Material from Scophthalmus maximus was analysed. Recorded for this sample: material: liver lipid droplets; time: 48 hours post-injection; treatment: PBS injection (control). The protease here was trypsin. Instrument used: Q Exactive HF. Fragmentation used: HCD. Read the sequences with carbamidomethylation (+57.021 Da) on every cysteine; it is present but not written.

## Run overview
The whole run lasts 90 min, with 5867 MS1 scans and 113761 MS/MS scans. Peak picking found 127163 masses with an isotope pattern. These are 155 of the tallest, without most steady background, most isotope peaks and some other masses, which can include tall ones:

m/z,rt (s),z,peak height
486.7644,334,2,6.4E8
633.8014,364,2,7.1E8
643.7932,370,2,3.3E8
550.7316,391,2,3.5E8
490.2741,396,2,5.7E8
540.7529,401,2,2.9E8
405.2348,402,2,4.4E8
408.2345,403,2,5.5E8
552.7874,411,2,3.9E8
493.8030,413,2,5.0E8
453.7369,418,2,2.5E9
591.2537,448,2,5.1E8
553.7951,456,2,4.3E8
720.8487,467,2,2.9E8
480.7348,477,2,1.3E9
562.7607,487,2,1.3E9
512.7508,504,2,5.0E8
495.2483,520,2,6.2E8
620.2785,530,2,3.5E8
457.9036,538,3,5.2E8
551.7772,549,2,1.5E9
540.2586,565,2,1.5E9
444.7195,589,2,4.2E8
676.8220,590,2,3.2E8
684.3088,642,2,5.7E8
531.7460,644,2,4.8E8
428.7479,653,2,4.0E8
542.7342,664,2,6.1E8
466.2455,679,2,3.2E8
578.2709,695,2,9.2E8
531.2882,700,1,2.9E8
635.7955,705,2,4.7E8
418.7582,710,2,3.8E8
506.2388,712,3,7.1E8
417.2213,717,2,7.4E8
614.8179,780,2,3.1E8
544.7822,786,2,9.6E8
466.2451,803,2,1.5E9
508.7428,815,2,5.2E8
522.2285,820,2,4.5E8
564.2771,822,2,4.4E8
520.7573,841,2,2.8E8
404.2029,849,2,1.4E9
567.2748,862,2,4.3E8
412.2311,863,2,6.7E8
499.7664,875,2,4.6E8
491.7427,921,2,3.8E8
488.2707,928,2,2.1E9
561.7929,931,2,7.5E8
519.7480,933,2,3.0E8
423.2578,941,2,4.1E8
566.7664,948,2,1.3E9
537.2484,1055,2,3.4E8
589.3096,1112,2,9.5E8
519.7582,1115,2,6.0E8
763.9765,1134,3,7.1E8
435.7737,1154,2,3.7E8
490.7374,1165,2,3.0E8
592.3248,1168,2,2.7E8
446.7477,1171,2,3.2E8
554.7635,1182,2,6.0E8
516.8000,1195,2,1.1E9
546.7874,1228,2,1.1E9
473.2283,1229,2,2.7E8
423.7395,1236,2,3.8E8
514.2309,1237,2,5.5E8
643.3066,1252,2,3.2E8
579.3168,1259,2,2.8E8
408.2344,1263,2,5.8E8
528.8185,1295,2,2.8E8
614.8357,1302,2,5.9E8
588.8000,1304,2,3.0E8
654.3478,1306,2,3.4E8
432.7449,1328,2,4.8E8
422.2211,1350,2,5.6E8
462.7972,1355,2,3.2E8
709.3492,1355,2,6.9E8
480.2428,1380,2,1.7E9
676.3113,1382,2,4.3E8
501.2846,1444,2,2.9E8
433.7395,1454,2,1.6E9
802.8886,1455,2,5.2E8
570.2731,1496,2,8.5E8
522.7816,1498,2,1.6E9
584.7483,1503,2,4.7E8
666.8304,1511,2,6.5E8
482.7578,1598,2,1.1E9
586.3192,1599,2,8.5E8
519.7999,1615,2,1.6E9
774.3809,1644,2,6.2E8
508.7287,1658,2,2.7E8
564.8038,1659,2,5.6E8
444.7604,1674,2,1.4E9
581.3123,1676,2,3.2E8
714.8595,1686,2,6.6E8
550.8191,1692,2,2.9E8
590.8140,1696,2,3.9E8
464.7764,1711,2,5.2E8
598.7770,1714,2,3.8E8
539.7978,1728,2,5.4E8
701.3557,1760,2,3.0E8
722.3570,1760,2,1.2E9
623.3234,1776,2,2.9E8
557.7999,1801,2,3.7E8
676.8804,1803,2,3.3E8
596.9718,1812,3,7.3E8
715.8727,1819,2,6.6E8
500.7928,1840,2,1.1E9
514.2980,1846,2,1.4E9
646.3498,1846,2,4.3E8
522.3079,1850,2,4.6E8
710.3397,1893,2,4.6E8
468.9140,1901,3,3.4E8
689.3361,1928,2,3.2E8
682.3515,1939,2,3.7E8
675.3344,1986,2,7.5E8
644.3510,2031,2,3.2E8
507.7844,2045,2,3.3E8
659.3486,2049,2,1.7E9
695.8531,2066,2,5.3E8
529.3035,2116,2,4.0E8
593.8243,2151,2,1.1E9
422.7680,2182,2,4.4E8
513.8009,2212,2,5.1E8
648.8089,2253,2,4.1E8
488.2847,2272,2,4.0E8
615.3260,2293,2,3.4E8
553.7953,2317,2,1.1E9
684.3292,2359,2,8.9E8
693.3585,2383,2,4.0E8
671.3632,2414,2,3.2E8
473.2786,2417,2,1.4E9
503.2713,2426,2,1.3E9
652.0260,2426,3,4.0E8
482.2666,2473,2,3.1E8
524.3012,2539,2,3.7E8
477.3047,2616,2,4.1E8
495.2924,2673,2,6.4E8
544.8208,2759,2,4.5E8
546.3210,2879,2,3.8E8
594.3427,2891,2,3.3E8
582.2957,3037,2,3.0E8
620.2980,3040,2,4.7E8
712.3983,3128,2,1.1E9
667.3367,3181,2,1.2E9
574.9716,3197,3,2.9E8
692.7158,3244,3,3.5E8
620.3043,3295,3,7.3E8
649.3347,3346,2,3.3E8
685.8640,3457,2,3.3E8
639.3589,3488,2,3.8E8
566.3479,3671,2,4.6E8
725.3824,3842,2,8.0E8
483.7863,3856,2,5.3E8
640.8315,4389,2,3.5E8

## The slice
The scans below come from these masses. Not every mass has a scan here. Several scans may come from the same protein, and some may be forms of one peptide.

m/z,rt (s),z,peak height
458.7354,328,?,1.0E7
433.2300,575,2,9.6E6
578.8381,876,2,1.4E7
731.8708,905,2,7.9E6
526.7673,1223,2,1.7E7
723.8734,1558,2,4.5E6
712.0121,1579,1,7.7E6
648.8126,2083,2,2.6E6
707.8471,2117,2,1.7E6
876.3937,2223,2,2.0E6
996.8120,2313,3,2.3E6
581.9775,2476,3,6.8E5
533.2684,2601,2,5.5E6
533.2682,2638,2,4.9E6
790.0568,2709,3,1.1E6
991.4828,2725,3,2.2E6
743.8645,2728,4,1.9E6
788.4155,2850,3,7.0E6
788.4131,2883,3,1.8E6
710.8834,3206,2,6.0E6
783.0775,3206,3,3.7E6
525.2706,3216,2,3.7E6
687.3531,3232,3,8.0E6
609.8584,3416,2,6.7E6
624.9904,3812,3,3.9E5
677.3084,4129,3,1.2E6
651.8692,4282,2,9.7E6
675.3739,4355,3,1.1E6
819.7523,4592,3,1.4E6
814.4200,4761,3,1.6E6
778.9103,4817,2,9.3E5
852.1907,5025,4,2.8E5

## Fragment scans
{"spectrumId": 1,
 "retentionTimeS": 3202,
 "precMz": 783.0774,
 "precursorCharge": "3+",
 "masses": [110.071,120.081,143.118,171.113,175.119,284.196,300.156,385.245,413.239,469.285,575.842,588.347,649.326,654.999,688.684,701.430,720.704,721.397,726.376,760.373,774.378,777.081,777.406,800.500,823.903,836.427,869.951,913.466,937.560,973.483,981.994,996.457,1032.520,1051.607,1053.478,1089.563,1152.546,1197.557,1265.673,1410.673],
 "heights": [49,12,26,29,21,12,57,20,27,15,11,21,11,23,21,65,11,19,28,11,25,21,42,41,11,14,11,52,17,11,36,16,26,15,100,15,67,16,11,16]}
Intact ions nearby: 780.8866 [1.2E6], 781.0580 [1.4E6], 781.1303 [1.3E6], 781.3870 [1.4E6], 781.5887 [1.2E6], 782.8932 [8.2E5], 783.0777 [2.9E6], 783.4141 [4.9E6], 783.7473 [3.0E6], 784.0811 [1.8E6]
Assigned peaks: [(175.119, "y1"), (588.347, "y5"), (701.430, "y6"), (800.500, "y7"), (937.560, "y8"), (469.285, "y8++"), (1051.607, "y9"), (575.842, "y10++"), (869.951, "y15++"), (913.466, "y16++"), (981.994, "y17++"), (1032.520, "y18++"), (688.684, "y18+++"), (726.376, "y19+++"), (171.113, "b2"), (284.196, "b3"), (385.245, "b4"), (1197.557, "b11"), (1410.673, "b13"), (823.903, "b15++"), (973.483, "y17-NH3++"), (143.118, "a2"), (777.081, "p-H2O+++"), (777.406, "p-NH3+++"), (110.071, "H immonium")]
Likeliest peptide: AVLTHSDLNMDVNHVITQALR, probability 99%
From: Apolipoprotein Bb, tandem duplicate 1 (apobb.1, A0A8D3B725)
Further peaks fit a co-eluting peptide: ADLIVGCDGAFSAIR (2+), giving b3 300.156, b4 413.239, y7 721.397, y8 836.427, y9 996.457, y10 1053.478, y11 1152.546

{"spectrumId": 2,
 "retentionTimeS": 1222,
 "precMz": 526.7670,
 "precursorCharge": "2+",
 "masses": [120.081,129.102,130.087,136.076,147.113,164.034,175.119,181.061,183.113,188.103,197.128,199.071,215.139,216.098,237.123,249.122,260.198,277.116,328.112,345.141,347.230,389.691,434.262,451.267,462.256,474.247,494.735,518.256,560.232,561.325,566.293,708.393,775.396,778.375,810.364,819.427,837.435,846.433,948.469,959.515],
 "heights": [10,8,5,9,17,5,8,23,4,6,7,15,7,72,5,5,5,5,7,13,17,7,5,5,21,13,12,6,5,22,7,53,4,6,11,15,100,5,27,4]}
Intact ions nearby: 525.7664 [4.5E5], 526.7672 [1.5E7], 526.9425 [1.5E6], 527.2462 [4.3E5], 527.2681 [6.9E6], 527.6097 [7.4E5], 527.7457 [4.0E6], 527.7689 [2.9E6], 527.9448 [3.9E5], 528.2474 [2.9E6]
Assigned peaks: [(147.113, "y1"), (260.198, "y2"), (347.230, "y3"), (462.256, "y4"), (561.325, "y5"), (708.393, "y6"), (837.435, "y7"), (216.098, "b2"), (345.141, "b3"), (129.102, "y1-H2O"), (130.087, "y1-NH3"), (819.427, "y7-H2O"), (948.469, "y8-NH3"), (474.247, "y8-H2O++"), (199.071, "b2-NH3"), (328.112, "b3-NH3"), (188.103, "a2"), (518.256, "p-NH3++"), (249.122, "internal EF-CO"), (277.116, "internal EF"), (120.081, "F immonium")]
Likeliest peptide: SQEFVDSIK, probability 99%
From: Apolipoprotein Bb, tandem duplicate 1 (apobb.1, A0A8D3B725)

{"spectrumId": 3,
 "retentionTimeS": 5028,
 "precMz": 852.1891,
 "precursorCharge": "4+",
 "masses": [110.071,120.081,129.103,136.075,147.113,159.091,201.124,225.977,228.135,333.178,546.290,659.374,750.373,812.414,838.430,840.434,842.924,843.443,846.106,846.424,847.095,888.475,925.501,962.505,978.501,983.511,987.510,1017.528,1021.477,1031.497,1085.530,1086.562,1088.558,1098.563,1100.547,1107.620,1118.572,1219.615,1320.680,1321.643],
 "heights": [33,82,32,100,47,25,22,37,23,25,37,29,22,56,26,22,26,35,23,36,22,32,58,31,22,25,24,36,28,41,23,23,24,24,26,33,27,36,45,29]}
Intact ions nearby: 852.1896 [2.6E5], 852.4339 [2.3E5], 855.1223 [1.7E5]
Assigned peaks: [(147.113, "y1"), (333.178, "y3"), (546.290, "y5"), (659.374, "y6"), (888.475, "y8"), (1017.528, "y9"), (1118.572, "y10"), (1219.615, "y11"), (1320.680, "y12"), (812.414, "b8"), (925.501, "b9"), (1088.558, "b10"), (129.103, "y1-H2O"), (201.124, "y2-NH3"), (1100.547, "y10-H2O"), (1086.562, "y20-NH3++"), (228.135, "internal LN"), (136.075, "Y immonium")]
Likeliest peptide: TPAISDLNLYEQTGLENILTTTEQTINVDAK, probability 90%
From: Apolipoprotein Bb, tandem duplicate 1 (apobb.1, A0A8D3B725)

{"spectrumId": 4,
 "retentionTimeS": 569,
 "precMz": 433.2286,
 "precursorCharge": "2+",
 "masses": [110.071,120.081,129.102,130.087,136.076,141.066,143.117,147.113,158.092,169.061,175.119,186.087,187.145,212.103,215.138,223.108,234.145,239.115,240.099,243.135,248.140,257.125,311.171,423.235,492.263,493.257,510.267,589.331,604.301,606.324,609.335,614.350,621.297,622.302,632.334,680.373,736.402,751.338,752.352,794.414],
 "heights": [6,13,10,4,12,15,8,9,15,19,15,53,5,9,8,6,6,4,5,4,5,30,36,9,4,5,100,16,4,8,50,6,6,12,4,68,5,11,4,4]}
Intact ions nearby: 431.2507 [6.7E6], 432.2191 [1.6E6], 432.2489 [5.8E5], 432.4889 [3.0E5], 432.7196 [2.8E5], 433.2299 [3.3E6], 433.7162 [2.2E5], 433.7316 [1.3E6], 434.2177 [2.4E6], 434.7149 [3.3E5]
Assigned peaks: [(175.119, "y1"), (423.235, "y3"), (510.267, "y4"), (609.335, "y5"), (680.373, "y6"), (794.414, "y7"), (186.087, "b2"), (257.125, "b3"), (169.061, "b2-NH3"), (239.115, "b3-H2O"), (240.099, "b3-NH3"), (158.092, "a2"), (120.081, "F immonium")]
Likeliest peptide: ANAVSTFR, probability 99%
From: Apolipoprotein Bb, tandem duplicate 1 (apobb.1, A0A8D3B725)

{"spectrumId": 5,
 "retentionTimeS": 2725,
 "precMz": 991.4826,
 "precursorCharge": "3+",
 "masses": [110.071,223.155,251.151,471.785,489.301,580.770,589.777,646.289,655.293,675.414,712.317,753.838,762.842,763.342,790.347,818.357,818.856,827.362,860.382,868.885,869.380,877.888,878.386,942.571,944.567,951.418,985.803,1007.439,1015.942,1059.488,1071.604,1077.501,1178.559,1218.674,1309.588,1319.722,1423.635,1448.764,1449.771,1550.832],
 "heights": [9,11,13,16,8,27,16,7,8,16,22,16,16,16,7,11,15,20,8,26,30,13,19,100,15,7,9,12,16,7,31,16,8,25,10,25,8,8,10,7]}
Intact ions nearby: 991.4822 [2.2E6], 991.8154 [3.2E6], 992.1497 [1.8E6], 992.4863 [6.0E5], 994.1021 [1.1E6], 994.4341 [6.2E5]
Assigned peaks: [(489.301, "y5"), (942.571, "y10"), (471.785, "y10++"), (1071.604, "y11"), (1218.674, "y12"), (1319.722, "y13"), (1448.764, "y14"), (251.151, "b2"), (790.347, "b7"), (1077.501, "b10"), (1178.559, "b11"), (589.777, "b11++"), (1309.588, "b12"), (655.293, "b12++"), (1423.635, "b13"), (712.317, "b13++"), (762.842, "b14++"), (827.362, "b15++"), (877.888, "b16++"), (951.418, "b17++"), (1015.942, "b18++"), (1059.488, "b10-H2O"), (580.770, "b11-H2O++"), (646.289, "b12-H2O++"), (753.838, "b14-H2O++"), (818.357, "b15-H2O++"), (818.856, "b15-NH3++"), (868.885, "b16-H2O++"), (869.380, "b16-NH3++"), (1007.439, "b18-NH3++"), (223.155, "a2"), (985.803, "p-NH3+++"), (110.071, "H immonium"), (763.342, "b14++ M+1"), (878.386, "b16++ M+1"), (1449.771, "y14 M+1")]
Likeliest peptide: HIEGTHDSSITMNTETFEPAVSVATVAK, probability 90%
From: Apolipoprotein Bb, tandem duplicate 1 (apobb.1, A0A8D3B725)

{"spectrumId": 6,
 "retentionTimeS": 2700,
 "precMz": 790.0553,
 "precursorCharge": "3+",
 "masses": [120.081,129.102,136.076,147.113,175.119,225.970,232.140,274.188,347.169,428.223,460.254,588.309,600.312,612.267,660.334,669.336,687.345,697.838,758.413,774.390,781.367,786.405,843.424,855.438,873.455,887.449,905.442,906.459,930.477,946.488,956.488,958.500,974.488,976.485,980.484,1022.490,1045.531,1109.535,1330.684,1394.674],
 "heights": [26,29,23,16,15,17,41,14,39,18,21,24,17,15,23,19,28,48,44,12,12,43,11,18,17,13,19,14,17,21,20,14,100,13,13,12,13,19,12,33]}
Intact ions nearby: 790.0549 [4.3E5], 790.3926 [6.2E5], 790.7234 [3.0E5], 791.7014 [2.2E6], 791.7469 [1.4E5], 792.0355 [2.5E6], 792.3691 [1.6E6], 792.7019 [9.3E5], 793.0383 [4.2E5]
Assigned peaks: [(175.119, "y1"), (232.140, "y2"), (347.169, "y3"), (460.254, "y4"), (588.309, "y5"), (758.413, "y7"), (905.442, "y8"), (1109.535, "y10"), (1394.674, "y13"), (697.838, "y13++"), (600.312, "b6"), (687.345, "b7"), (786.405, "b8"), (873.455, "b9"), (974.488, "b10"), (669.336, "b7-H2O"), (855.438, "b9-H2O"), (428.223, "b9-H2O++"), (956.488, "b10-H2O"), (946.488, "a10"), (120.081, "F immonium")]
Likeliest peptide: RDGISASVSTPSTGFM[Oxidation]GLQLN[Deamidated]GR, probability 99%
From: Apolipoprotein Bb, tandem duplicate 1 (apobb.1, A0A8D3B725)

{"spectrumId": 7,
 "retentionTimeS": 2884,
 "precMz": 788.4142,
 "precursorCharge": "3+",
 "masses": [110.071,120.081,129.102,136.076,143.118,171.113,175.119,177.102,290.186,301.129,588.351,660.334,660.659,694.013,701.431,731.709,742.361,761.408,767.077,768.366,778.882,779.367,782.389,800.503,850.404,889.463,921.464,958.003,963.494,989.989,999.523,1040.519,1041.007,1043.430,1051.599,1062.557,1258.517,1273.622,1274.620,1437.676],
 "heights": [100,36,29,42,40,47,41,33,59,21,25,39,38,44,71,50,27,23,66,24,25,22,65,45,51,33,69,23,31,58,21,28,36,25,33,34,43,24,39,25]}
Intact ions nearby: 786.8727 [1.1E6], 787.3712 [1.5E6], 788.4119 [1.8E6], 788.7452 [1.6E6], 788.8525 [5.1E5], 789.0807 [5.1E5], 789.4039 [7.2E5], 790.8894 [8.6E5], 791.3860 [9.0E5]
Against scan 1, this peptide measures about 16.01 Da heavier. Recurring here: scan 1's b2, y1, y5, y6, y7 and y9. Moved by the same mass, divided by the ion's charge: scan 1's y16++ to 921.464, y17++ to 989.989, y18++ to 1040.519, y18+++ to 694.013, y19+++ to 731.709.
Assigned peaks: [(175.119, "y1"), (588.351, "y5"), (701.431, "y6"), (800.503, "y7"), (1051.599, "y9"), (921.464, "y16++"), (989.989, "y17++"), (1040.519, "y18++"), (694.013, "y18+++"), (731.709, "y19+++"), (171.113, "b2"), (889.463, "y16-CH4SO++"), (143.118, "a2"), (767.077, "p-CH4SO+++"), (110.071, "H immonium")]
Likeliest peptide: AVLTHSDLNM[Oxidation]DVNHVITQALR, probability 90%
From: Apolipoprotein Bb, tandem duplicate 1 (apobb.1, A0A8D3B725)

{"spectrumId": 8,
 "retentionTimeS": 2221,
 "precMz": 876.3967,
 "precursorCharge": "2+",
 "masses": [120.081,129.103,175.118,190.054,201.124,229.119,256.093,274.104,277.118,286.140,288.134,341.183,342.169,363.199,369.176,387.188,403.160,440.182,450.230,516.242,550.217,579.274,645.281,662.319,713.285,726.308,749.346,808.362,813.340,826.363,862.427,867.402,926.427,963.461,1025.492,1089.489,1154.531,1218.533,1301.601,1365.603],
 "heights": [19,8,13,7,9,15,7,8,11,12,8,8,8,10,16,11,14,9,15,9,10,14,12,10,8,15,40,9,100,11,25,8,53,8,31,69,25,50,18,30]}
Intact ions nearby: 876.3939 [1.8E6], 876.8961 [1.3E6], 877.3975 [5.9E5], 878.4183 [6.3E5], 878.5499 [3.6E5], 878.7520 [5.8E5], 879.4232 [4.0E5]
Assigned peaks: [(175.118, "y1"), (363.199, "y3"), (450.230, "y4"), (579.274, "y5"), (726.308, "y6"), (813.340, "y7"), (926.427, "y8"), (1089.489, "y9"), (1218.533, "y10"), (1365.603, "y11"), (229.119, "b2"), (286.140, "b3"), (387.188, "b4"), (826.363, "b7"), (749.346, "y7-CH4SO"), (862.427, "y8-CH4SO"), (1025.492, "y9-CH4SO"), (1154.531, "y10-CH4SO"), (1301.601, "y11-CH4SO"), (369.176, "b4-H2O"), (516.242, "b5-H2O"), (201.124, "a2"), (256.093, "internal DGT-H2O"), (274.104, "internal DGT"), (277.118, "internal FE"), (440.182, "internal FEY"), (120.081, "F immonium")]
Likeliest peptide: LDGTFEYISM[Oxidation]ESSTR, probability 99%
From: Apolipoprotein Bb, tandem duplicate 1 (apobb.1, A0A8D3B725)

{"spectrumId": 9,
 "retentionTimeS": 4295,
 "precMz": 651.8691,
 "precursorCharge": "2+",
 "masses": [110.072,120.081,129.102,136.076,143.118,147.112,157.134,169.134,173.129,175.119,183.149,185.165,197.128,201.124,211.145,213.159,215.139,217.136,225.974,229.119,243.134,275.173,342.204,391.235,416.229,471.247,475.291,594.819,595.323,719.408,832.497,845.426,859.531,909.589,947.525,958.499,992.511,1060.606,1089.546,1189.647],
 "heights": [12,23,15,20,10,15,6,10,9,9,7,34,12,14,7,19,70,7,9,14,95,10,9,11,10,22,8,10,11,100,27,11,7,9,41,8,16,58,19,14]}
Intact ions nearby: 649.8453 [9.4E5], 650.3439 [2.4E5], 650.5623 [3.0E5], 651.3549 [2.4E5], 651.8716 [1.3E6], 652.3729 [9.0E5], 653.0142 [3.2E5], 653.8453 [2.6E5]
Assigned peaks: [(147.112, "y1"), (275.173, "y2"), (475.291, "y4"), (719.408, "y6"), (832.497, "y7"), (947.525, "y8"), (1060.606, "y9"), (1189.647, "y10"), (595.323, "y10++"), (243.134, "b2"), (471.247, "b4"), (129.102, "y1-H2O"), (215.139, "a2"), (173.129, "internal SL-CO"), (183.149, "internal LP-CO"), (201.124, "internal SL"), (211.145, "internal LP"), (229.119, "internal LD"), (342.204, "internal LDL"), (120.081, "F immonium")]
Likeliest peptide: LELDLPFSLQK, probability 99%
From: Apolipoprotein Bb, tandem duplicate 1 (apobb.1, A0A8D3B725)

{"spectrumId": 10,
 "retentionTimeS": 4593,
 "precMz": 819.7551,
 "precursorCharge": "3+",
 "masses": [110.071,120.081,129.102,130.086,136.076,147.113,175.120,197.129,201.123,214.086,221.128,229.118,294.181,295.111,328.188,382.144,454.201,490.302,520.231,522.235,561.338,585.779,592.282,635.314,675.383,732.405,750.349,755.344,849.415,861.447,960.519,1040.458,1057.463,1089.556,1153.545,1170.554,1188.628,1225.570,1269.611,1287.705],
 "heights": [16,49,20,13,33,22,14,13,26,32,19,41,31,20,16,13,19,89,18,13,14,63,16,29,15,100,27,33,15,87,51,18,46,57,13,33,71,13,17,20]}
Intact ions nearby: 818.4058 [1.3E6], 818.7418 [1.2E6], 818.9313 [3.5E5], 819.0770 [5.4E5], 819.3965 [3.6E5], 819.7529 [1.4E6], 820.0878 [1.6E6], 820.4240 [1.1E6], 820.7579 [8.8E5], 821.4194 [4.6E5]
Assigned peaks: [(147.113, "y1"), (294.181, "y2"), (197.129, "y3++"), (490.302, "y4"), (561.338, "y5"), (675.383, "y6"), (732.405, "y7"), (861.447, "y8"), (960.519, "y9"), (1089.556, "y10"), (1188.628, "y11"), (1287.705, "y12"), (295.111, "b2"), (382.144, "b3"), (592.282, "b5"), (755.344, "b6"), (1057.463, "b9"), (1170.554, "b10"), (1269.611, "b11"), (129.102, "y1-H2O"), (130.086, "y1-NH3"), (201.123, "internal VE-CO"), (229.118, "internal VE"), (328.188, "internal VVE"), (120.081, "F immonium"), (136.076, "Y immonium")]
Likeliest peptide: FM[Oxidation]SPLYSTNLVVEVEGNAPVFK, probability 99%
From: Apolipoprotein Bb, tandem duplicate 1 (apobb.1, A0A8D3B725)

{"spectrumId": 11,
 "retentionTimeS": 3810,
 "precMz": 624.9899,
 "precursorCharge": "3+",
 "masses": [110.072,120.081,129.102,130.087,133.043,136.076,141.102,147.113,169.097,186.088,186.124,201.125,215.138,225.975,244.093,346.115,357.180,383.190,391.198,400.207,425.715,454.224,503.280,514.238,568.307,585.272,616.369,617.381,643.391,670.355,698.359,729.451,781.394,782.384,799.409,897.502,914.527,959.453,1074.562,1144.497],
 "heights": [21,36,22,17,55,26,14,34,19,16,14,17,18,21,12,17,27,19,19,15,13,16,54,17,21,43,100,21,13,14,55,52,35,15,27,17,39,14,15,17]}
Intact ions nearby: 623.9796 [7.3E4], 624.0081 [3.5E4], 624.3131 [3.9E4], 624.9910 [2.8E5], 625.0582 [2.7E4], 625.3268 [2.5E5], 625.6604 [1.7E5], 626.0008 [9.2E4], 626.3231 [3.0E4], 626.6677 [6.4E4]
Assigned peaks: [(147.113, "y1"), (503.280, "y4"), (616.369, "y5"), (729.451, "y6"), (914.527, "y8"), (1074.562, "y9"), (514.238, "b5"), (585.272, "b6"), (698.359, "b7"), (799.409, "b8"), (1144.497, "b11"), (129.102, "y1-H2O"), (130.087, "y1-NH3"), (897.502, "y8-NH3"), (781.394, "b8-H2O"), (670.355, "a7"), (186.088, "internal GQ"), (215.138, "internal IT"), (244.093, "internal DQ"), (357.180, "internal LDQ"), (133.043, "C(cam) immonium")]
Likeliest peptide: MPLGDAITCGQILDQIK, probability 98%
From: Apolipoprotein Bb, tandem duplicate 1 (apobb.1, A0A8D3B725)

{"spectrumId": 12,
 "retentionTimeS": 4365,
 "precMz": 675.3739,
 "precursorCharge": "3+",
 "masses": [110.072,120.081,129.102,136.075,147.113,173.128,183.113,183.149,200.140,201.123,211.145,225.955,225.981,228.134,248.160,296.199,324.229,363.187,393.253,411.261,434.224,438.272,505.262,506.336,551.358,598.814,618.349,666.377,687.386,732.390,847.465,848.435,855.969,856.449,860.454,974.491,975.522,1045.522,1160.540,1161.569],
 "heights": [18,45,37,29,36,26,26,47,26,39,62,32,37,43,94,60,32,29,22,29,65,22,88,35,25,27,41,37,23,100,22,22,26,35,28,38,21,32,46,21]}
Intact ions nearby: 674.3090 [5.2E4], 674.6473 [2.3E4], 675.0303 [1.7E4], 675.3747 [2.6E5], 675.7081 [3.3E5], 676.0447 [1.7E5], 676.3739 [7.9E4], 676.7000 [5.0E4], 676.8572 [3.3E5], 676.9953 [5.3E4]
Assigned peaks: [(147.113, "y1"), (248.160, "y2"), (363.187, "y3"), (434.224, "y4"), (505.262, "y5"), (618.349, "y6"), (732.390, "y7"), (860.454, "y8"), (974.491, "y9"), (1045.522, "y10"), (201.123, "b2"), (411.261, "b4"), (129.102, "y1-H2O"), (183.113, "b2-H2O"), (296.199, "b3-H2O"), (393.253, "b4-H2O"), (506.336, "b5-H2O"), (173.128, "a2"), (183.149, "internal LP-CO"), (200.140, "internal LN-CO"), (211.145, "internal LP"), (228.134, "internal LN"), (324.229, "internal LPI"), (438.272, "internal PILN"), (551.358, "internal PILNL"), (666.377, "internal PILNLD")]
Likeliest peptide: ISLPILNLDANQNLAADTK, probability 99%
From: Apolipoprotein Bb, tandem duplicate 1 (apobb.1, A0A8D3B725)

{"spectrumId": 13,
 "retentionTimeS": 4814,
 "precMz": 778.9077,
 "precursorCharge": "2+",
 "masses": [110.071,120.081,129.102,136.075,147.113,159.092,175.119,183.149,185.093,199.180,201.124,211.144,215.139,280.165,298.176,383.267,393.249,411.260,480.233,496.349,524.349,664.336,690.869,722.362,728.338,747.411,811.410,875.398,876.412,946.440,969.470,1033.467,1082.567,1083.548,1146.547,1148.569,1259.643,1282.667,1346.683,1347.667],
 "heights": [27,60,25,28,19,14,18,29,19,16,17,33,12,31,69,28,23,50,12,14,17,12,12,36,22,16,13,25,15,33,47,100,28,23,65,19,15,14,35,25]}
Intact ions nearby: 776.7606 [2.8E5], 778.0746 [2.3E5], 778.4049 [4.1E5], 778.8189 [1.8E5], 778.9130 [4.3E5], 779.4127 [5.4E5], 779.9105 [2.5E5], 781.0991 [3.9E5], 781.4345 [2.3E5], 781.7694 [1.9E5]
Assigned peaks: [(147.113, "y1"), (728.338, "y6"), (875.398, "y7"), (946.440, "y8"), (1033.467, "y9"), (1146.547, "y10"), (1259.643, "y11"), (1346.683, "y12"), (722.362, "y13++"), (211.144, "b2"), (298.176, "b3"), (411.260, "b4"), (524.349, "b5"), (129.102, "y1-H2O"), (969.470, "y9-CH4SO"), (1282.667, "y12-CH4SO"), (280.165, "b3-H2O"), (393.249, "b4-H2O"), (183.149, "a2"), (383.267, "a4"), (496.349, "a5"), (185.093, "internal PS"), (201.124, "internal SI"), (120.081, "F immonium")]
Likeliest peptide: LPSIISAFTM[Oxidation]FADK, probability 99%
From: Apolipoprotein Bb, tandem duplicate 1 (apobb.1, A0A8D3B725)

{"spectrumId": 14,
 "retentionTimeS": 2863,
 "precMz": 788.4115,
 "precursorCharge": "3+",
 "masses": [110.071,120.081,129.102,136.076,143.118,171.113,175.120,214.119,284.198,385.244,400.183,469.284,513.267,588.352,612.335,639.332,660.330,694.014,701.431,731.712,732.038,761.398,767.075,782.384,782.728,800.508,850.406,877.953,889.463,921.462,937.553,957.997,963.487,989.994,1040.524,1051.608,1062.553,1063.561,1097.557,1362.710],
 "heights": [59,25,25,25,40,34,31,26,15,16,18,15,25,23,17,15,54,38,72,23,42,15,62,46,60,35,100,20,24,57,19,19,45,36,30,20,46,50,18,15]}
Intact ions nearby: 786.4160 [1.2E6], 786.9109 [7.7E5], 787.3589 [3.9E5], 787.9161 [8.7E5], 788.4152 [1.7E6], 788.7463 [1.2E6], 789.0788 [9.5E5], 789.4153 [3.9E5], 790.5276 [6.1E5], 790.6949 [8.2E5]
Same precursor as scan 7 and at about the same time. Shared peaks include scan 7's y6, y7, y9, y16++, y17++, y18++, y18+++ and y19+++.
Assigned peaks: [(175.120, "y1"), (588.352, "y5"), (701.431, "y6"), (800.508, "y7"), (937.553, "y8"), (469.284, "y8++"), (1051.608, "y9"), (877.953, "y15++"), (921.462, "y16++"), (989.994, "y17++"), (1040.524, "y18++"), (694.014, "y18+++"), (731.712, "y19+++"), (171.113, "b2"), (284.198, "b3"), (385.244, "b4"), (889.463, "y16-CH4SO++"), (957.997, "y17-CH4SO++"), (143.118, "a2"), (767.075, "p-CH4SO+++"), (782.728, "p-NH3+++"), (214.119, "internal VN"), (110.071, "H immonium")]
Likeliest peptide: AVLTHSDLNM[Oxidation]DVNHVITQALR, probability 99%
From: Apolipoprotein Bb, tandem duplicate 1 (apobb.1, A0A8D3B725)

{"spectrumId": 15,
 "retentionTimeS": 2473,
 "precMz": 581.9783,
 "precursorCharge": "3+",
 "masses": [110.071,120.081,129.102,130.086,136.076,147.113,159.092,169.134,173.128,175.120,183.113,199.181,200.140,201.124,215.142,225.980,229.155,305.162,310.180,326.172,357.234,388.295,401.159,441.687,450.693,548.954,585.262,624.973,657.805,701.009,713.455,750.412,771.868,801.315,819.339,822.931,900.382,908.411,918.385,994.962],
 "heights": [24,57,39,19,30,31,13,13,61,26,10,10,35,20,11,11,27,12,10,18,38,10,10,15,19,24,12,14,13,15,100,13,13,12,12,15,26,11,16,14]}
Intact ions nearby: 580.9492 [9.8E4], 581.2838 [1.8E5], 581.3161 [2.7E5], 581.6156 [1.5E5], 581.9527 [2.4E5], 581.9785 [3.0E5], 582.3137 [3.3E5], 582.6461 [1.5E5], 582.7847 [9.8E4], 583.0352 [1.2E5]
Assigned peaks: [(147.113, "y1"), (388.295, "y3"), (713.455, "y6"), (357.234, "y6++"), (822.931, "y15++"), (548.954, "y15+++"), (585.262, "b6"), (918.385, "b9"), (129.102, "y1-H2O"), (130.086, "y1-NH3"), (900.382, "b9-H2O"), (169.134, "a2"), (326.172, "internal PEV")]
Likeliest peptide: VPGSDEMTTLPEVLKK, probability 90%
From: Apolipoprotein Bb, tandem duplicate 1 (apobb.1, A0A8D3B725)

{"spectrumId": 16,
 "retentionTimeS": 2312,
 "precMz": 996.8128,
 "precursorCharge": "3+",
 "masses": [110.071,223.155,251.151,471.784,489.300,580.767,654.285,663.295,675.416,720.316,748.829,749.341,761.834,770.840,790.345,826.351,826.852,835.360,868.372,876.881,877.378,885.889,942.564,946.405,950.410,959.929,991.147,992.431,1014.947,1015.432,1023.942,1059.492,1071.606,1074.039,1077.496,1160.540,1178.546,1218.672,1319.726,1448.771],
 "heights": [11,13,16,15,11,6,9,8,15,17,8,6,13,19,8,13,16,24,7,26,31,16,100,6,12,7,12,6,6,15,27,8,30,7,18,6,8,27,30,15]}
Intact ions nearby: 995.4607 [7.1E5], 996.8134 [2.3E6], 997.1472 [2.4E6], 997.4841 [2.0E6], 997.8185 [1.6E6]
Against scan 5, the neutral mass is about 15.99 Da heavier. The peaks in common include scan 5's b11, y5, y10, y10++, y11, y12, y13 and y14. Moved by the same mass, divided by the ion's charge: scan 5's b12++ to 663.295, b13++ to 720.316, b14++ to 770.840, b15++ to 835.360, b16++ to 885.889.
Assigned peaks: [(489.300, "y5"), (942.564, "y10"), (471.784, "y10++"), (1071.606, "y11"), (1218.672, "y12"), (1319.726, "y13"), (1448.771, "y14"), (251.151, "b2"), (790.345, "b7"), (877.378, "b8"), (1077.496, "b10"), (1178.546, "b11"), (663.295, "b12++"), (720.316, "b13++"), (770.840, "b14++"), (835.360, "b15++"), (885.889, "b16++"), (1023.942, "b18++"), (946.405, "b9-H2O"), (1059.492, "b10-H2O"), (1160.540, "b11-H2O"), (580.767, "b11-H2O++"), (654.285, "b12-H2O++"), (761.834, "b14-H2O++"), (826.351, "b15-H2O++"), (826.852, "b15-NH3++"), (876.881, "b16-H2O++"), (950.410, "b17-H2O++"), (1014.947, "b18-H2O++"), (1015.432, "b18-NH3++"), (223.155, "a2"), (991.147, "p-NH3+++"), (110.071, "H immonium")]
Likeliest peptide: HIEGTHDSSITM[Oxidation]NTETFEPAVSVATVAK, probability 99%
From: Apolipoprotein Bb, tandem duplicate 1 (apobb.1, A0A8D3B725)

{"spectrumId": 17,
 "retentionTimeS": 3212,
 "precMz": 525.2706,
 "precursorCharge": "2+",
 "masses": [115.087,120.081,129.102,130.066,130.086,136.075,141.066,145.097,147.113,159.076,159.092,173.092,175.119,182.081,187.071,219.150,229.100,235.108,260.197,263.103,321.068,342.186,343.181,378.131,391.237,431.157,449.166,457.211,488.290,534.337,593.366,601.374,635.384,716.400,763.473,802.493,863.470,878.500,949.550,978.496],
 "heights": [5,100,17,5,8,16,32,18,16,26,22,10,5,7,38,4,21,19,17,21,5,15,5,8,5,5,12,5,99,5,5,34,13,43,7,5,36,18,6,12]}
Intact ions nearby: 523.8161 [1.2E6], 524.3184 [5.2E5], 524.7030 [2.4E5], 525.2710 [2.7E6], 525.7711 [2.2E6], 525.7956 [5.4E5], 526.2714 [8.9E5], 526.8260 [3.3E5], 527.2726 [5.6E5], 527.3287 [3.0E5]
Assigned peaks: [(147.113, "y1"), (260.197, "y2"), (391.237, "y3"), (488.290, "y4"), (601.374, "y5"), (716.400, "y6"), (863.470, "y7"), (978.496, "y8"), (187.071, "b2"), (449.166, "b4"), (129.102, "y1-H2O"), (130.086, "y1-NH3"), (431.157, "b4-H2O"), (159.076, "a2"), (229.100, "internal PM"), (235.108, "internal DF-CO"), (263.103, "internal DF"), (342.186, "internal IPM"), (378.131, "internal DFD"), (457.211, "internal DIPM"), (120.081, "F immonium")]
Likeliest peptide: ADFDIPMIK, probability 99%
From: Apolipoprotein Bb, tandem duplicate 1 (apobb.1, A0A8D3B725)

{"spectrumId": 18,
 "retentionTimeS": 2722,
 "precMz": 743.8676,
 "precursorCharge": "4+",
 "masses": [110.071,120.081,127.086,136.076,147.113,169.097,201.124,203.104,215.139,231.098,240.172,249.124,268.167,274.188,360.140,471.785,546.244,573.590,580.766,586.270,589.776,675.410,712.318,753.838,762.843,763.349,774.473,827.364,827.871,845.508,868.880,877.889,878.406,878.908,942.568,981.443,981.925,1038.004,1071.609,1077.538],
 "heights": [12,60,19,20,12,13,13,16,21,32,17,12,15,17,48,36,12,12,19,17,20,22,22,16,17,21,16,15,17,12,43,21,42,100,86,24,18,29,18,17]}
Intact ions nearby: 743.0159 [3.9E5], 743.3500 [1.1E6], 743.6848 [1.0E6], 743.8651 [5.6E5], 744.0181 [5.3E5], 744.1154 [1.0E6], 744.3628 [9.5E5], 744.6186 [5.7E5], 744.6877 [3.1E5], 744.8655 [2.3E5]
The same neutral mass as scan 5, in a different charge state and at about the same time. The peaks in common include that scan's b11++, b13++, b14++, b15++, b16++, y10, y10++ and y11.
Assigned peaks: [(147.113, "y1"), (675.410, "y7"), (774.473, "y8"), (845.508, "y9"), (942.568, "y10"), (471.785, "y10++"), (1071.609, "y11"), (589.776, "b11++"), (712.318, "b13++"), (762.843, "b14++"), (827.364, "b15++"), (877.889, "b16++"), (201.124, "y2-NH3"), (580.766, "b11-H2O++"), (753.838, "b14-H2O++"), (868.880, "b16-H2O++"), (169.097, "internal PA"), (203.104, "internal TE-CO"), (215.139, "internal IT"), (231.098, "internal TE"), (249.124, "internal TF"), (268.167, "internal PAV"), (110.071, "H immonium"), (120.081, "F immonium"), (763.349, "b14++ M+1"), (827.871, "b15++ M+1")]
Likeliest peptide: HIEGTHDSSITMNTETFEPAVSVATVAK, probability 90%
From: Apolipoprotein Bb, tandem duplicate 1 (apobb.1, A0A8D3B725)

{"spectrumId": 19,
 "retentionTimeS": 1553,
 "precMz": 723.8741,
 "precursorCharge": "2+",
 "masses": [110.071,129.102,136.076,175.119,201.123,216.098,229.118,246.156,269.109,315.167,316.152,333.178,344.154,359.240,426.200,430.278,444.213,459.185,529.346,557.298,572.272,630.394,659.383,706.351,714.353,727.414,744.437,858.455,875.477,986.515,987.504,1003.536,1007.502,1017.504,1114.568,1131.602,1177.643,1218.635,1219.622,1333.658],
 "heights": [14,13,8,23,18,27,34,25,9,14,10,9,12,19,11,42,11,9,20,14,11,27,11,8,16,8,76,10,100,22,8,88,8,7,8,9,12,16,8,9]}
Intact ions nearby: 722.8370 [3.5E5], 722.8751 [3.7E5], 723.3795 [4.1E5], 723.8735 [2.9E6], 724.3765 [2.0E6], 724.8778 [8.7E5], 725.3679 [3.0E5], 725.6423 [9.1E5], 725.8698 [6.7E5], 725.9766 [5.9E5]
Assigned peaks: [(175.119, "y1"), (246.156, "y2"), (359.240, "y3"), (430.278, "y4"), (529.346, "y5"), (630.394, "y6"), (744.437, "y7"), (875.477, "y8"), (1003.536, "y9"), (1131.602, "y10"), (1218.635, "y11"), (1333.658, "y12"), (229.118, "b2"), (316.152, "b3"), (444.213, "b4"), (572.272, "b5"), (727.414, "y7-NH3"), (858.455, "y8-NH3"), (986.515, "y9-NH3"), (1114.568, "y10-NH3"), (557.298, "y10-H2O++"), (426.200, "b4-H2O"), (201.123, "a2"), (216.098, "internal SQ"), (315.167, "internal NTV"), (344.154, "internal SQQ"), (459.185, "internal DSQQ")]
Likeliest peptide: LDSQQMNTVALAR, probability 99%
From: Apolipoprotein Bb, tandem duplicate 1 (apobb.1, A0A8D3B725)

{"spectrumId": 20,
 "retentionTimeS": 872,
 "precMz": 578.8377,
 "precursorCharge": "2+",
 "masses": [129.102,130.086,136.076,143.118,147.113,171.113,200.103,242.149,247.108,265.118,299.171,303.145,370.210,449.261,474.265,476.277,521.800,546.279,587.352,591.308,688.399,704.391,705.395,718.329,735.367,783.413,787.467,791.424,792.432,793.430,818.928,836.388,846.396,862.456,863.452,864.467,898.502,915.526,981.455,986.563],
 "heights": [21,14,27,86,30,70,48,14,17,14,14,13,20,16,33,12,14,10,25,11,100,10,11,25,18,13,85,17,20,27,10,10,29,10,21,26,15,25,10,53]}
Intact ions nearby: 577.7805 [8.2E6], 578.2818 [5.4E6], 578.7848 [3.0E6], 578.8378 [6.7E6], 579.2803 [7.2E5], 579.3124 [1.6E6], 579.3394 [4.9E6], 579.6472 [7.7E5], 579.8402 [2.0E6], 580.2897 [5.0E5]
Assigned peaks: [(147.113, "y1"), (474.265, "y4"), (587.352, "y5"), (688.399, "y6"), (787.467, "y7"), (915.526, "y8"), (986.563, "y9"), (171.113, "b2"), (242.149, "b3"), (370.210, "b4"), (129.102, "y1-H2O"), (130.086, "y1-NH3"), (898.502, "y8-NH3"), (449.261, "y8-H2O++"), (143.118, "a2"), (200.103, "internal AQ"), (299.171, "internal VAQ")]
Likeliest peptide: AVAQVTLAQQK, probability 99%
From: Apolipoprotein Bb, tandem duplicate 1 (apobb.1, A0A8D3B725)

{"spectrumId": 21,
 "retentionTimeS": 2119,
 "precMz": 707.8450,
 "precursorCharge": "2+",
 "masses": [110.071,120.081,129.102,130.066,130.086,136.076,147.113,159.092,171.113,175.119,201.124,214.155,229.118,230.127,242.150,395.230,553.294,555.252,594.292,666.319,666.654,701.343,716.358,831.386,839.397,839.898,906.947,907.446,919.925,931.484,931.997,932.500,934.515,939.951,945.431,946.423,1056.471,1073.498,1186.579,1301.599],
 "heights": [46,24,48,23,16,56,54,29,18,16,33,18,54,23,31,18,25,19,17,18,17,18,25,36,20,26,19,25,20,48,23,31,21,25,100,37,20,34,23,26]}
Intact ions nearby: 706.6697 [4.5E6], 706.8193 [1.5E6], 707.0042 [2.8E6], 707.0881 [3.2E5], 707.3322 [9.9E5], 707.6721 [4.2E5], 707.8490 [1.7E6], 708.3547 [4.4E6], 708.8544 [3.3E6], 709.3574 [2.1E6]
Assigned peaks: [(147.113, "y1"), (395.230, "y3"), (553.294, "y5"), (716.358, "y6"), (831.386, "y7"), (945.431, "y8"), (1073.498, "y9"), (1186.579, "y10"), (1301.599, "y11"), (229.118, "b2"), (129.102, "y1-H2O"), (130.086, "y1-NH3"), (1056.471, "y9-NH3"), (201.124, "a2"), (214.155, "internal LQ-CO"), (242.150, "internal LQ"), (120.081, "F immonium"), (136.076, "Y immonium")]
Likeliest peptide: IDLQNDYSATFK, probability 99%
From: Apolipoprotein Bb, tandem duplicate 1 (apobb.1, A0A8D3B725)

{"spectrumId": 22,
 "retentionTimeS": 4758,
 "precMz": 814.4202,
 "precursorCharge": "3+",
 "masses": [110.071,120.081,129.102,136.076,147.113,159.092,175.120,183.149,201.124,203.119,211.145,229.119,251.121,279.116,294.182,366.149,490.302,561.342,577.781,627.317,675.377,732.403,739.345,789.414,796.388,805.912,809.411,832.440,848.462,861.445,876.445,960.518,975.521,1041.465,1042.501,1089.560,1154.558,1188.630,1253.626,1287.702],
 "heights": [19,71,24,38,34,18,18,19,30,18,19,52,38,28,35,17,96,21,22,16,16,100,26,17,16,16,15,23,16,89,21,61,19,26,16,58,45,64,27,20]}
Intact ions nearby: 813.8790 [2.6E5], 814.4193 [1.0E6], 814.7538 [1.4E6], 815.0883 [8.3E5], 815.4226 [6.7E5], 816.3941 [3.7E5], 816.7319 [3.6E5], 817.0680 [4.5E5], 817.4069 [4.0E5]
Against scan 10, the neutral mass is about 16.00 Da lighter. Recurring here: that scan's y5, y6, y7, y8, y9, y10, y11 and y12. Moved by the same mass: that scan's b3 to 366.149, b6 to 739.345, b9 to 1041.465, b10 to 1154.558, b11 to 1253.626.
Assigned peaks: [(147.113, "y1"), (294.182, "y2"), (490.302, "y4"), (561.342, "y5"), (675.377, "y6"), (732.403, "y7"), (861.445, "y8"), (960.518, "y9"), (1089.560, "y10"), (1188.630, "y11"), (1287.702, "y12"), (279.116, "b2"), (366.149, "b3"), (739.345, "b6"), (1041.465, "b9"), (1154.558, "b10"), (1253.626, "b11"), (129.102, "y1-H2O"), (251.121, "a2"), (183.149, "internal PL-CO"), (201.124, "internal VE-CO"), (211.145, "internal PL"), (229.119, "internal VE"), (120.081, "F immonium"), (136.076, "Y immonium")]
Likeliest peptide: FMSPLYSTNLVVEVEGNAPVFK, probability 99%
From: Apolipoprotein Bb, tandem duplicate 1 (apobb.1, A0A8D3B725)

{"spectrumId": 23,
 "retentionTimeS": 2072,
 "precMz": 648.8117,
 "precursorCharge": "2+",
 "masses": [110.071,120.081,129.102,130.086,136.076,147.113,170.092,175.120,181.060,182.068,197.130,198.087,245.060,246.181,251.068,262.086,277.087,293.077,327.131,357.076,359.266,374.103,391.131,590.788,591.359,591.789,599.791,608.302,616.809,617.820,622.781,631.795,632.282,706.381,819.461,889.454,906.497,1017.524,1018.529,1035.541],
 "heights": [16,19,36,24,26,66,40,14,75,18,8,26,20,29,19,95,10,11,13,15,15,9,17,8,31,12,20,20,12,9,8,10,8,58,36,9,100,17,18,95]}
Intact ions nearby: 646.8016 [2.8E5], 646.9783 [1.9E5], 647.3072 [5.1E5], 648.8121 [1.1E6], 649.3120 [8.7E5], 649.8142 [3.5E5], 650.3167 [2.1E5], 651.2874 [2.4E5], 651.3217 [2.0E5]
Assigned peaks: [(147.113, "y1"), (246.181, "y2"), (359.266, "y3"), (591.359, "y5"), (706.381, "y6"), (819.461, "y7"), (906.497, "y8"), (1035.541, "y9"), (591.789, "y10++"), (262.086, "b2"), (391.131, "b3"), (129.102, "y1-H2O"), (130.086, "y1-NH3"), (1017.524, "y9-H2O"), (1018.529, "y9-NH3"), (198.087, "b2-CH4SO"), (245.060, "b2-NH3"), (327.131, "b3-CH4SO"), (374.103, "b3-NH3"), (616.809, "p-CH4SO++"), (277.087, "internal M[Oxidation]E")]
Likeliest peptide: NM[Oxidation]ESLDTMLVK, probability 99%
From: Apolipoprotein Bb, tandem duplicate 1 (apobb.1, A0A8D3B725)

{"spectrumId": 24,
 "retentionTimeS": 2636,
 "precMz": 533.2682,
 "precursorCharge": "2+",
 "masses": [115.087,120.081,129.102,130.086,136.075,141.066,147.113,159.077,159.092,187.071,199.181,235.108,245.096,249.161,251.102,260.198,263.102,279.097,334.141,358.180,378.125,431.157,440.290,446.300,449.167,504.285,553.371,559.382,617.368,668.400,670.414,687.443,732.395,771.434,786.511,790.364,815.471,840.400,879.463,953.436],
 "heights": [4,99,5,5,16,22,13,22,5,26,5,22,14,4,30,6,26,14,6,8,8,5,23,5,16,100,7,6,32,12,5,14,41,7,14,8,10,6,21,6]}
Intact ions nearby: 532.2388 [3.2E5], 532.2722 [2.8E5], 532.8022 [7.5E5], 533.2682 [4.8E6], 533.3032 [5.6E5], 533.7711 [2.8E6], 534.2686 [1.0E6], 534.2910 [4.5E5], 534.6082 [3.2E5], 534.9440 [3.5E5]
Against scan 17, this peptide measures about 16.00 Da heavier. Recurring here: that scan's b2, b4, y1 and y2. Shifted by that mass: that scan's y4 to 504.285, y5 to 617.368, y6 to 732.395, y7 to 879.463.
Assigned peaks: [(147.113, "y1"), (260.198, "y2"), (504.285, "y4"), (617.368, "y5"), (732.395, "y6"), (879.463, "y7"), (187.071, "b2"), (334.141, "b3"), (449.167, "b4"), (129.102, "y1-H2O"), (130.086, "y1-NH3"), (440.290, "y4-CH4SO"), (553.371, "y5-CH4SO"), (668.400, "y6-CH4SO"), (815.471, "y7-CH4SO"), (431.157, "b4-H2O"), (159.077, "a2"), (235.108, "internal DF-CO"), (245.096, "internal PM[Oxidation]"), (263.102, "internal DF"), (358.180, "internal IPM[Oxidation]"), (120.081, "F immonium")]
Likeliest peptide: ADFDIPM[Oxidation]IK, probability 99%
From: Apolipoprotein Bb, tandem duplicate 1 (apobb.1, A0A8D3B725)

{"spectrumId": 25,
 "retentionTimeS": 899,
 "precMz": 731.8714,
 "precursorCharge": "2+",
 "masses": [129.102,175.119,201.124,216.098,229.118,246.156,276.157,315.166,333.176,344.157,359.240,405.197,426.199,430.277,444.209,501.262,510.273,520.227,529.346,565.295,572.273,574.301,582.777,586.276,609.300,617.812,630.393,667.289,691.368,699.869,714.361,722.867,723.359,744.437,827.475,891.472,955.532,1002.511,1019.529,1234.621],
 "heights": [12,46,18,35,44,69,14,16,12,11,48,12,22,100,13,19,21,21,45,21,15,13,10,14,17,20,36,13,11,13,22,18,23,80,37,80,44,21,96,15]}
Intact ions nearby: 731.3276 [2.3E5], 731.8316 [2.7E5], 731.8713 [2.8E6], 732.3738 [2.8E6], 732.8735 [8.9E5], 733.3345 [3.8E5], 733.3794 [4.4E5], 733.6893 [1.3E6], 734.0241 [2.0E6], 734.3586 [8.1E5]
Against scan 19, the neutral mass is about 15.99 Da heavier. The peaks in common include scan 19's b5, y1, y2, y3, y4, y5, y6 and y7. Moved by the same mass: that scan's y8 to 891.472, y9 to 1019.529, y11 to 1234.621.
Assigned peaks: [(175.119, "y1"), (246.156, "y2"), (359.240, "y3"), (430.277, "y4"), (529.346, "y5"), (630.393, "y6"), (744.437, "y7"), (891.472, "y8"), (1019.529, "y9"), (510.273, "y9++"), (574.301, "y10++"), (1234.621, "y11"), (617.812, "y11++"), (229.118, "b2"), (444.209, "b4"), (572.273, "b5"), (827.475, "y8-CH4SO"), (955.532, "y9-CH4SO"), (1002.511, "y9-NH3"), (501.262, "y9-H2O++"), (565.295, "y10-H2O++"), (609.300, "y11-NH3++"), (426.199, "b4-H2O"), (201.124, "a2"), (699.869, "p-CH4SO++"), (722.867, "p-H2O++"), (723.359, "p-NH3++"), (216.098, "internal SQ"), (315.166, "internal NTV"), (344.157, "internal SQQ")]
Likeliest peptide: LDSQQM[Oxidation]NTVALAR, probability 99%
From: Apolipoprotein Bb, tandem duplicate 1 (apobb.1, A0A8D3B725)

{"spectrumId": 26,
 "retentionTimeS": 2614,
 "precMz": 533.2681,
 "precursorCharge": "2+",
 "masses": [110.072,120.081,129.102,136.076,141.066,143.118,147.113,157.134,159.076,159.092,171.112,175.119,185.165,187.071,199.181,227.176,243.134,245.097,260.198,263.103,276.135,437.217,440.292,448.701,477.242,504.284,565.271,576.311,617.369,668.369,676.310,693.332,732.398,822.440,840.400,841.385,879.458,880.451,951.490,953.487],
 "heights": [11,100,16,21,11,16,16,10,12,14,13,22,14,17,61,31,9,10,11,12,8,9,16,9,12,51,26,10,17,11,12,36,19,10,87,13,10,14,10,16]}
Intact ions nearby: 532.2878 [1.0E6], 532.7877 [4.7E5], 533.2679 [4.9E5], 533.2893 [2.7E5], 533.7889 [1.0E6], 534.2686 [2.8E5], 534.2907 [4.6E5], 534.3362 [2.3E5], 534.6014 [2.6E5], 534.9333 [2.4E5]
The same precursor as scan 24 and at about the same time. Recurring here: scan 24's b2, y1, y2, y4, y5, y6 and y7.
Assigned peaks: [(147.113, "y1"), (260.198, "y2"), (504.284, "y4"), (617.369, "y5"), (732.398, "y6"), (879.458, "y7"), (187.071, "b2"), (129.102, "y1-H2O"), (159.076, "a2"), (120.081, "F immonium")]
Likeliest peptide: ADFDIPM[Oxidation]IK, probability 99%
From: Apolipoprotein Bb, tandem duplicate 1 (apobb.1, A0A8D3B725)
Further peaks fit a co-eluting peptide: LLFQQFDR (2+), giving y1 175.119, b2 227.176, y3 437.217, y4 565.271, y5 693.332, y6 840.400, y7 953.487

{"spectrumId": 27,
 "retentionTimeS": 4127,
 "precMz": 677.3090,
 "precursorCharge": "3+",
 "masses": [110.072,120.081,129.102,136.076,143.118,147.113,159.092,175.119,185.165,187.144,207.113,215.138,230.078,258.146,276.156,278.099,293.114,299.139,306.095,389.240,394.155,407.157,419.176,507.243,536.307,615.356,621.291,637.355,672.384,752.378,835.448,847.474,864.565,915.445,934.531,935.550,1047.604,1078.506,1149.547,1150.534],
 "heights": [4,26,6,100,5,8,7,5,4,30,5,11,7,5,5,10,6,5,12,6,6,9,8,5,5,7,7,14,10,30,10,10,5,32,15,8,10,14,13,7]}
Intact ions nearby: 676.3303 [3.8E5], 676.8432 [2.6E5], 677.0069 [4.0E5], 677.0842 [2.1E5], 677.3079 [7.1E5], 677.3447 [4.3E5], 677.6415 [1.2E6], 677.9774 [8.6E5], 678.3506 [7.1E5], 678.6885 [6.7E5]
Assigned peaks: [(147.113, "y1"), (276.156, "y2"), (389.240, "y3"), (536.307, "y4"), (637.355, "y5"), (752.378, "y6"), (915.445, "y7"), (1078.506, "y8"), (1149.547, "y9"), (215.138, "b2"), (507.243, "b4"), (621.291, "b5"), (129.102, "y1-H2O"), (258.146, "y2-H2O"), (187.144, "a2"), (293.114, "internal YE"), (407.157, "internal YEN"), (120.081, "F immonium"), (136.076, "Y immonium")]
Likeliest peptide: TIYENMEAYYDTFIEK, probability 99%
From: Apolipoprotein Bb, tandem duplicate 1 (apobb.1, A0A8D3B725)

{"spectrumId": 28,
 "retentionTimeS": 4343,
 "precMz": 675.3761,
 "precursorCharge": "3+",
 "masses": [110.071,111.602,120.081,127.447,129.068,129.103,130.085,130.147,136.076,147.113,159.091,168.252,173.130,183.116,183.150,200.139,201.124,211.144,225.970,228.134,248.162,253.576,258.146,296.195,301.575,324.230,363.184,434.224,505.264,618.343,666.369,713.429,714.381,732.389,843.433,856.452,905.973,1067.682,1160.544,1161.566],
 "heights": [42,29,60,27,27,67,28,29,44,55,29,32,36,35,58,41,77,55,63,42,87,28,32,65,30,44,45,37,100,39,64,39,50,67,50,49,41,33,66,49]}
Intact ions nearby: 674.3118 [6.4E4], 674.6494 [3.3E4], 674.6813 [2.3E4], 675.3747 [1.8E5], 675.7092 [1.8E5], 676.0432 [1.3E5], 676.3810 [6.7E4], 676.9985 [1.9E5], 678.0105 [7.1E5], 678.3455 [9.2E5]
The same precursor as scan 12 and at about the same time. The peaks in common include that scan's b2, y1, y2, y3, y4, y5, y6 and y7.
Assigned peaks: [(147.113, "y1"), (248.162, "y2"), (363.184, "y3"), (434.224, "y4"), (505.264, "y5"), (618.343, "y6"), (732.389, "y7"), (1160.544, "y11"), (201.124, "b2"), (129.103, "y1-H2O"), (130.085, "y1-NH3"), (714.381, "y7-H2O"), (843.433, "y8-NH3"), (183.116, "b2-H2O"), (296.195, "b3-H2O"), (173.130, "a2"), (183.150, "internal LP-CO"), (200.139, "internal LN-CO"), (211.144, "internal LP"), (228.134, "internal LN"), (324.230, "internal LPI")]
Likeliest peptide: ISLPILNLDANQNLAADTK, probability 99%
From: Apolipoprotein Bb, tandem duplicate 1 (apobb.1, A0A8D3B725)

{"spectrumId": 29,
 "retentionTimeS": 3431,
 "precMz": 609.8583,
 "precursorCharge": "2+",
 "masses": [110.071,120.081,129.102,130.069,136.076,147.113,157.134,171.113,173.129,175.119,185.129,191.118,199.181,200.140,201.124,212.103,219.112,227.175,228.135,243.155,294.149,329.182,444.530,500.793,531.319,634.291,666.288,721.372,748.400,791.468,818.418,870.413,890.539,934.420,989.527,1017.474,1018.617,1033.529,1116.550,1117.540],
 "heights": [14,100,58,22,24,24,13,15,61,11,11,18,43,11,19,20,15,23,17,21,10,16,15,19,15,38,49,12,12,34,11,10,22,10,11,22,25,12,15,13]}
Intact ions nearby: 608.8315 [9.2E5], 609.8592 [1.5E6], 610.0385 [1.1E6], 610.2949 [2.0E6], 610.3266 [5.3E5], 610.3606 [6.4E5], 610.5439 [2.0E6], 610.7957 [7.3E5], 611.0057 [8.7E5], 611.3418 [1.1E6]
Assigned peaks: [(147.113, "y1"), (531.319, "y5"), (791.468, "y7"), (890.539, "y8"), (201.124, "b2"), (329.182, "b3"), (129.102, "y1-H2O"), (500.793, "y9-H2O++"), (173.129, "a2"), (120.081, "F immonium")]
Likeliest peptide: TVQVFLDAVVK, probability 99%
From: Apolipoprotein Bb, tandem duplicate 1 (apobb.1, A0A8D3B725)

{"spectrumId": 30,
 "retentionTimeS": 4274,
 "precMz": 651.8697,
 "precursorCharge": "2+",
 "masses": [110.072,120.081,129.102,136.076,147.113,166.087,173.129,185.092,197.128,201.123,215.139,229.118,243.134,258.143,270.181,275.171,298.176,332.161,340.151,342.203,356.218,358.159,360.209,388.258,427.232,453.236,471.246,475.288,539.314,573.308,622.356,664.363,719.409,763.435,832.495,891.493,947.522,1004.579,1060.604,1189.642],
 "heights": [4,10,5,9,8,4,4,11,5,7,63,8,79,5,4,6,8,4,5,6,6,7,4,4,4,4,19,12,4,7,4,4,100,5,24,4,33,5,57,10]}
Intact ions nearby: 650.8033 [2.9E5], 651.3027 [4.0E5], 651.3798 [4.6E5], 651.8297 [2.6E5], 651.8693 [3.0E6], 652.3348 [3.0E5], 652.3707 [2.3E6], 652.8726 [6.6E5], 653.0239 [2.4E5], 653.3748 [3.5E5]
The same precursor as scan 9 and at about the same time. Recurring here: that scan's y1, y2, y4, y6, y7, y8, y9 and y10.
Assigned peaks: [(147.113, "y1"), (275.171, "y2"), (388.258, "y3"), (475.288, "y4"), (622.356, "y5"), (719.409, "y6"), (360.209, "y6++"), (832.495, "y7"), (947.522, "y8"), (1060.604, "y9"), (1189.642, "y10"), (243.134, "b2"), (356.218, "b3"), (471.246, "b4"), (129.102, "y1-H2O"), (258.143, "y2-NH3"), (453.236, "b4-H2O"), (215.139, "a2"), (173.129, "internal SL-CO"), (201.123, "internal SL"), (229.118, "internal LD"), (332.161, "internal PFS"), (340.151, "internal ELD-H2O"), (342.203, "internal LDL"), (358.159, "internal ELD"), (120.081, "F immonium")]
Likeliest peptide: LELDLPFSLQK, probability 99%
From: Apolipoprotein Bb, tandem duplicate 1 (apobb.1, A0A8D3B725)

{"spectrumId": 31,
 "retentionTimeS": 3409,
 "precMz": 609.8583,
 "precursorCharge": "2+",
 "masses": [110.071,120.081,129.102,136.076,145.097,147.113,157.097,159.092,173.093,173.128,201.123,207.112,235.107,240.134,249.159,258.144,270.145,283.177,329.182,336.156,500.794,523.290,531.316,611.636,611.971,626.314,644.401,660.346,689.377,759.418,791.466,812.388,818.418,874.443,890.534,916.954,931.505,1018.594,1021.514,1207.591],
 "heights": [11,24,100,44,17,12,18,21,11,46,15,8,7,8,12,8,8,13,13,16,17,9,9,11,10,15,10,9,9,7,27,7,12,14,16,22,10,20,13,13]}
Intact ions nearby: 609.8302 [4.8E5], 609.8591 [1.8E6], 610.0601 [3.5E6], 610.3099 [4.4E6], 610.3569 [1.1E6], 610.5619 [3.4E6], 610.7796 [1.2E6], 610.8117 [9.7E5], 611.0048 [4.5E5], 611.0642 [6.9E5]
Same precursor as scan 29 and at about the same time. Shared peaks include scan 29's b2, b3, y1, y5, y7 and y8.
Assigned peaks: [(147.113, "y1"), (531.316, "y5"), (644.401, "y6"), (791.466, "y7"), (890.534, "y8"), (1018.594, "y9"), (201.123, "b2"), (329.182, "b3"), (129.102, "y1-H2O"), (500.794, "y9-H2O++"), (173.128, "a2"), (120.081, "F immonium")]
Likeliest peptide: TVQVFLDAVVK, probability 99%
From: Apolipoprotein Bb, tandem duplicate 1 (apobb.1, A0A8D3B725)
Further peaks fit a co-eluting peptide: GVTAYLPGKDEVWFDVHTFQK (4+), giving b2 157.097, b3 258.144, y4 523.290, y5 660.346, y6 759.418, y7 874.443, y8 1021.514, y9 1207.591

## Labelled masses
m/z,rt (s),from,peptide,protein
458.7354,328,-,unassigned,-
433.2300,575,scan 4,ANAVSTFR,apobb.1
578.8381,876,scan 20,AVAQVTLAQQK,apobb.1
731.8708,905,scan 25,LDSQQM[Oxidation]NTVALAR,apobb.1
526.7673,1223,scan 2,SQEFVDSIK,apobb.1
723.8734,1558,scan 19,LDSQQMNTVALAR,apobb.1
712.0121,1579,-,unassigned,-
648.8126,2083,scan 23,NM[Oxidation]ESLDTMLVK,apobb.1
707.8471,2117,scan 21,IDLQNDYSATFK,apobb.1
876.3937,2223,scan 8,LDGTFEYISM[Oxidation]ESSTR,apobb.1
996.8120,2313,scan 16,HIEGTHDSSITM[Oxidation]NTETFEPAVSVATVAK,apobb.1
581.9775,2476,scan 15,VPGSDEMTTLPEVLKK,apobb.1
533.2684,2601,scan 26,ADFDIPM[Oxidation]IK,apobb.1
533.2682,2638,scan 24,ADFDIPM[Oxidation]IK,apobb.1
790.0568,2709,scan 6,RDGISASVSTPSTGFM[Oxidation]GLQLN[Deamidated]GR,apobb.1
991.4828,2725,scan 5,HIEGTHDSSITMNTETFEPAVSVATVAK,apobb.1
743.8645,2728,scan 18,HIEGTHDSSITMNTETFEPAVSVATVAK,apobb.1
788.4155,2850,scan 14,AVLTHSDLNM[Oxidation]DVNHVITQALR,apobb.1
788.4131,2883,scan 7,AVLTHSDLNM[Oxidation]DVNHVITQALR,apobb.1
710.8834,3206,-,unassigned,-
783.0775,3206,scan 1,AVLTHSDLNMDVNHVITQALR,apobb.1
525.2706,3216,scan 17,ADFDIPMIK,apobb.1
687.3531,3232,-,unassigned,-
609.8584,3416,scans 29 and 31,TVQVFLDAVVK,apobb.1
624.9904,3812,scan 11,MPLGDAITCGQILDQIK,apobb.1
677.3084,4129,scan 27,TIYENMEAYYDTFIEK,apobb.1
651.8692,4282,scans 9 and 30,LELDLPFSLQK,apobb.1
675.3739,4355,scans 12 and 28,ISLPILNLDANQNLAADTK,apobb.1
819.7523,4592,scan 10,FM[Oxidation]SPLYSTNLVVEVEGNAPVFK,apobb.1
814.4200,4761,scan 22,FMSPLYSTNLVVEVEGNAPVFK,apobb.1
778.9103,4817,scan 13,LPSIISAFTM[Oxidation]FADK,apobb.1
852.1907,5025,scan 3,TPAISDLNLYEQTGLENILTTTEQTINVDAK,apobb.1

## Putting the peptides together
- Scans 1, 2, 3, 4, 5, 6, 7, 8, 9, 10, 11, 12, 13, 14, 15, 16, 17, 18, 19, 20, 21, 22, 23, 24, 25, 26, 27, 28, 29, 30 and 31: 20 peptides of Apolipoprotein Bb, tandem duplicate 1 (apobb.1, A0A8D3B725). These scans cover residues 2889-2913, 2965-2995, 3089-3135, 3138-3145, 3148-3156, 3169-3183, 3310-3320, 3327-3348, 3385-3405, 3439-3461, 3519-3532, 3581-3591, 3600-3615, 3630-3645, 3653-3669, 3685-3695, 3707-3715 and 3796-3806 of its 3807 residues.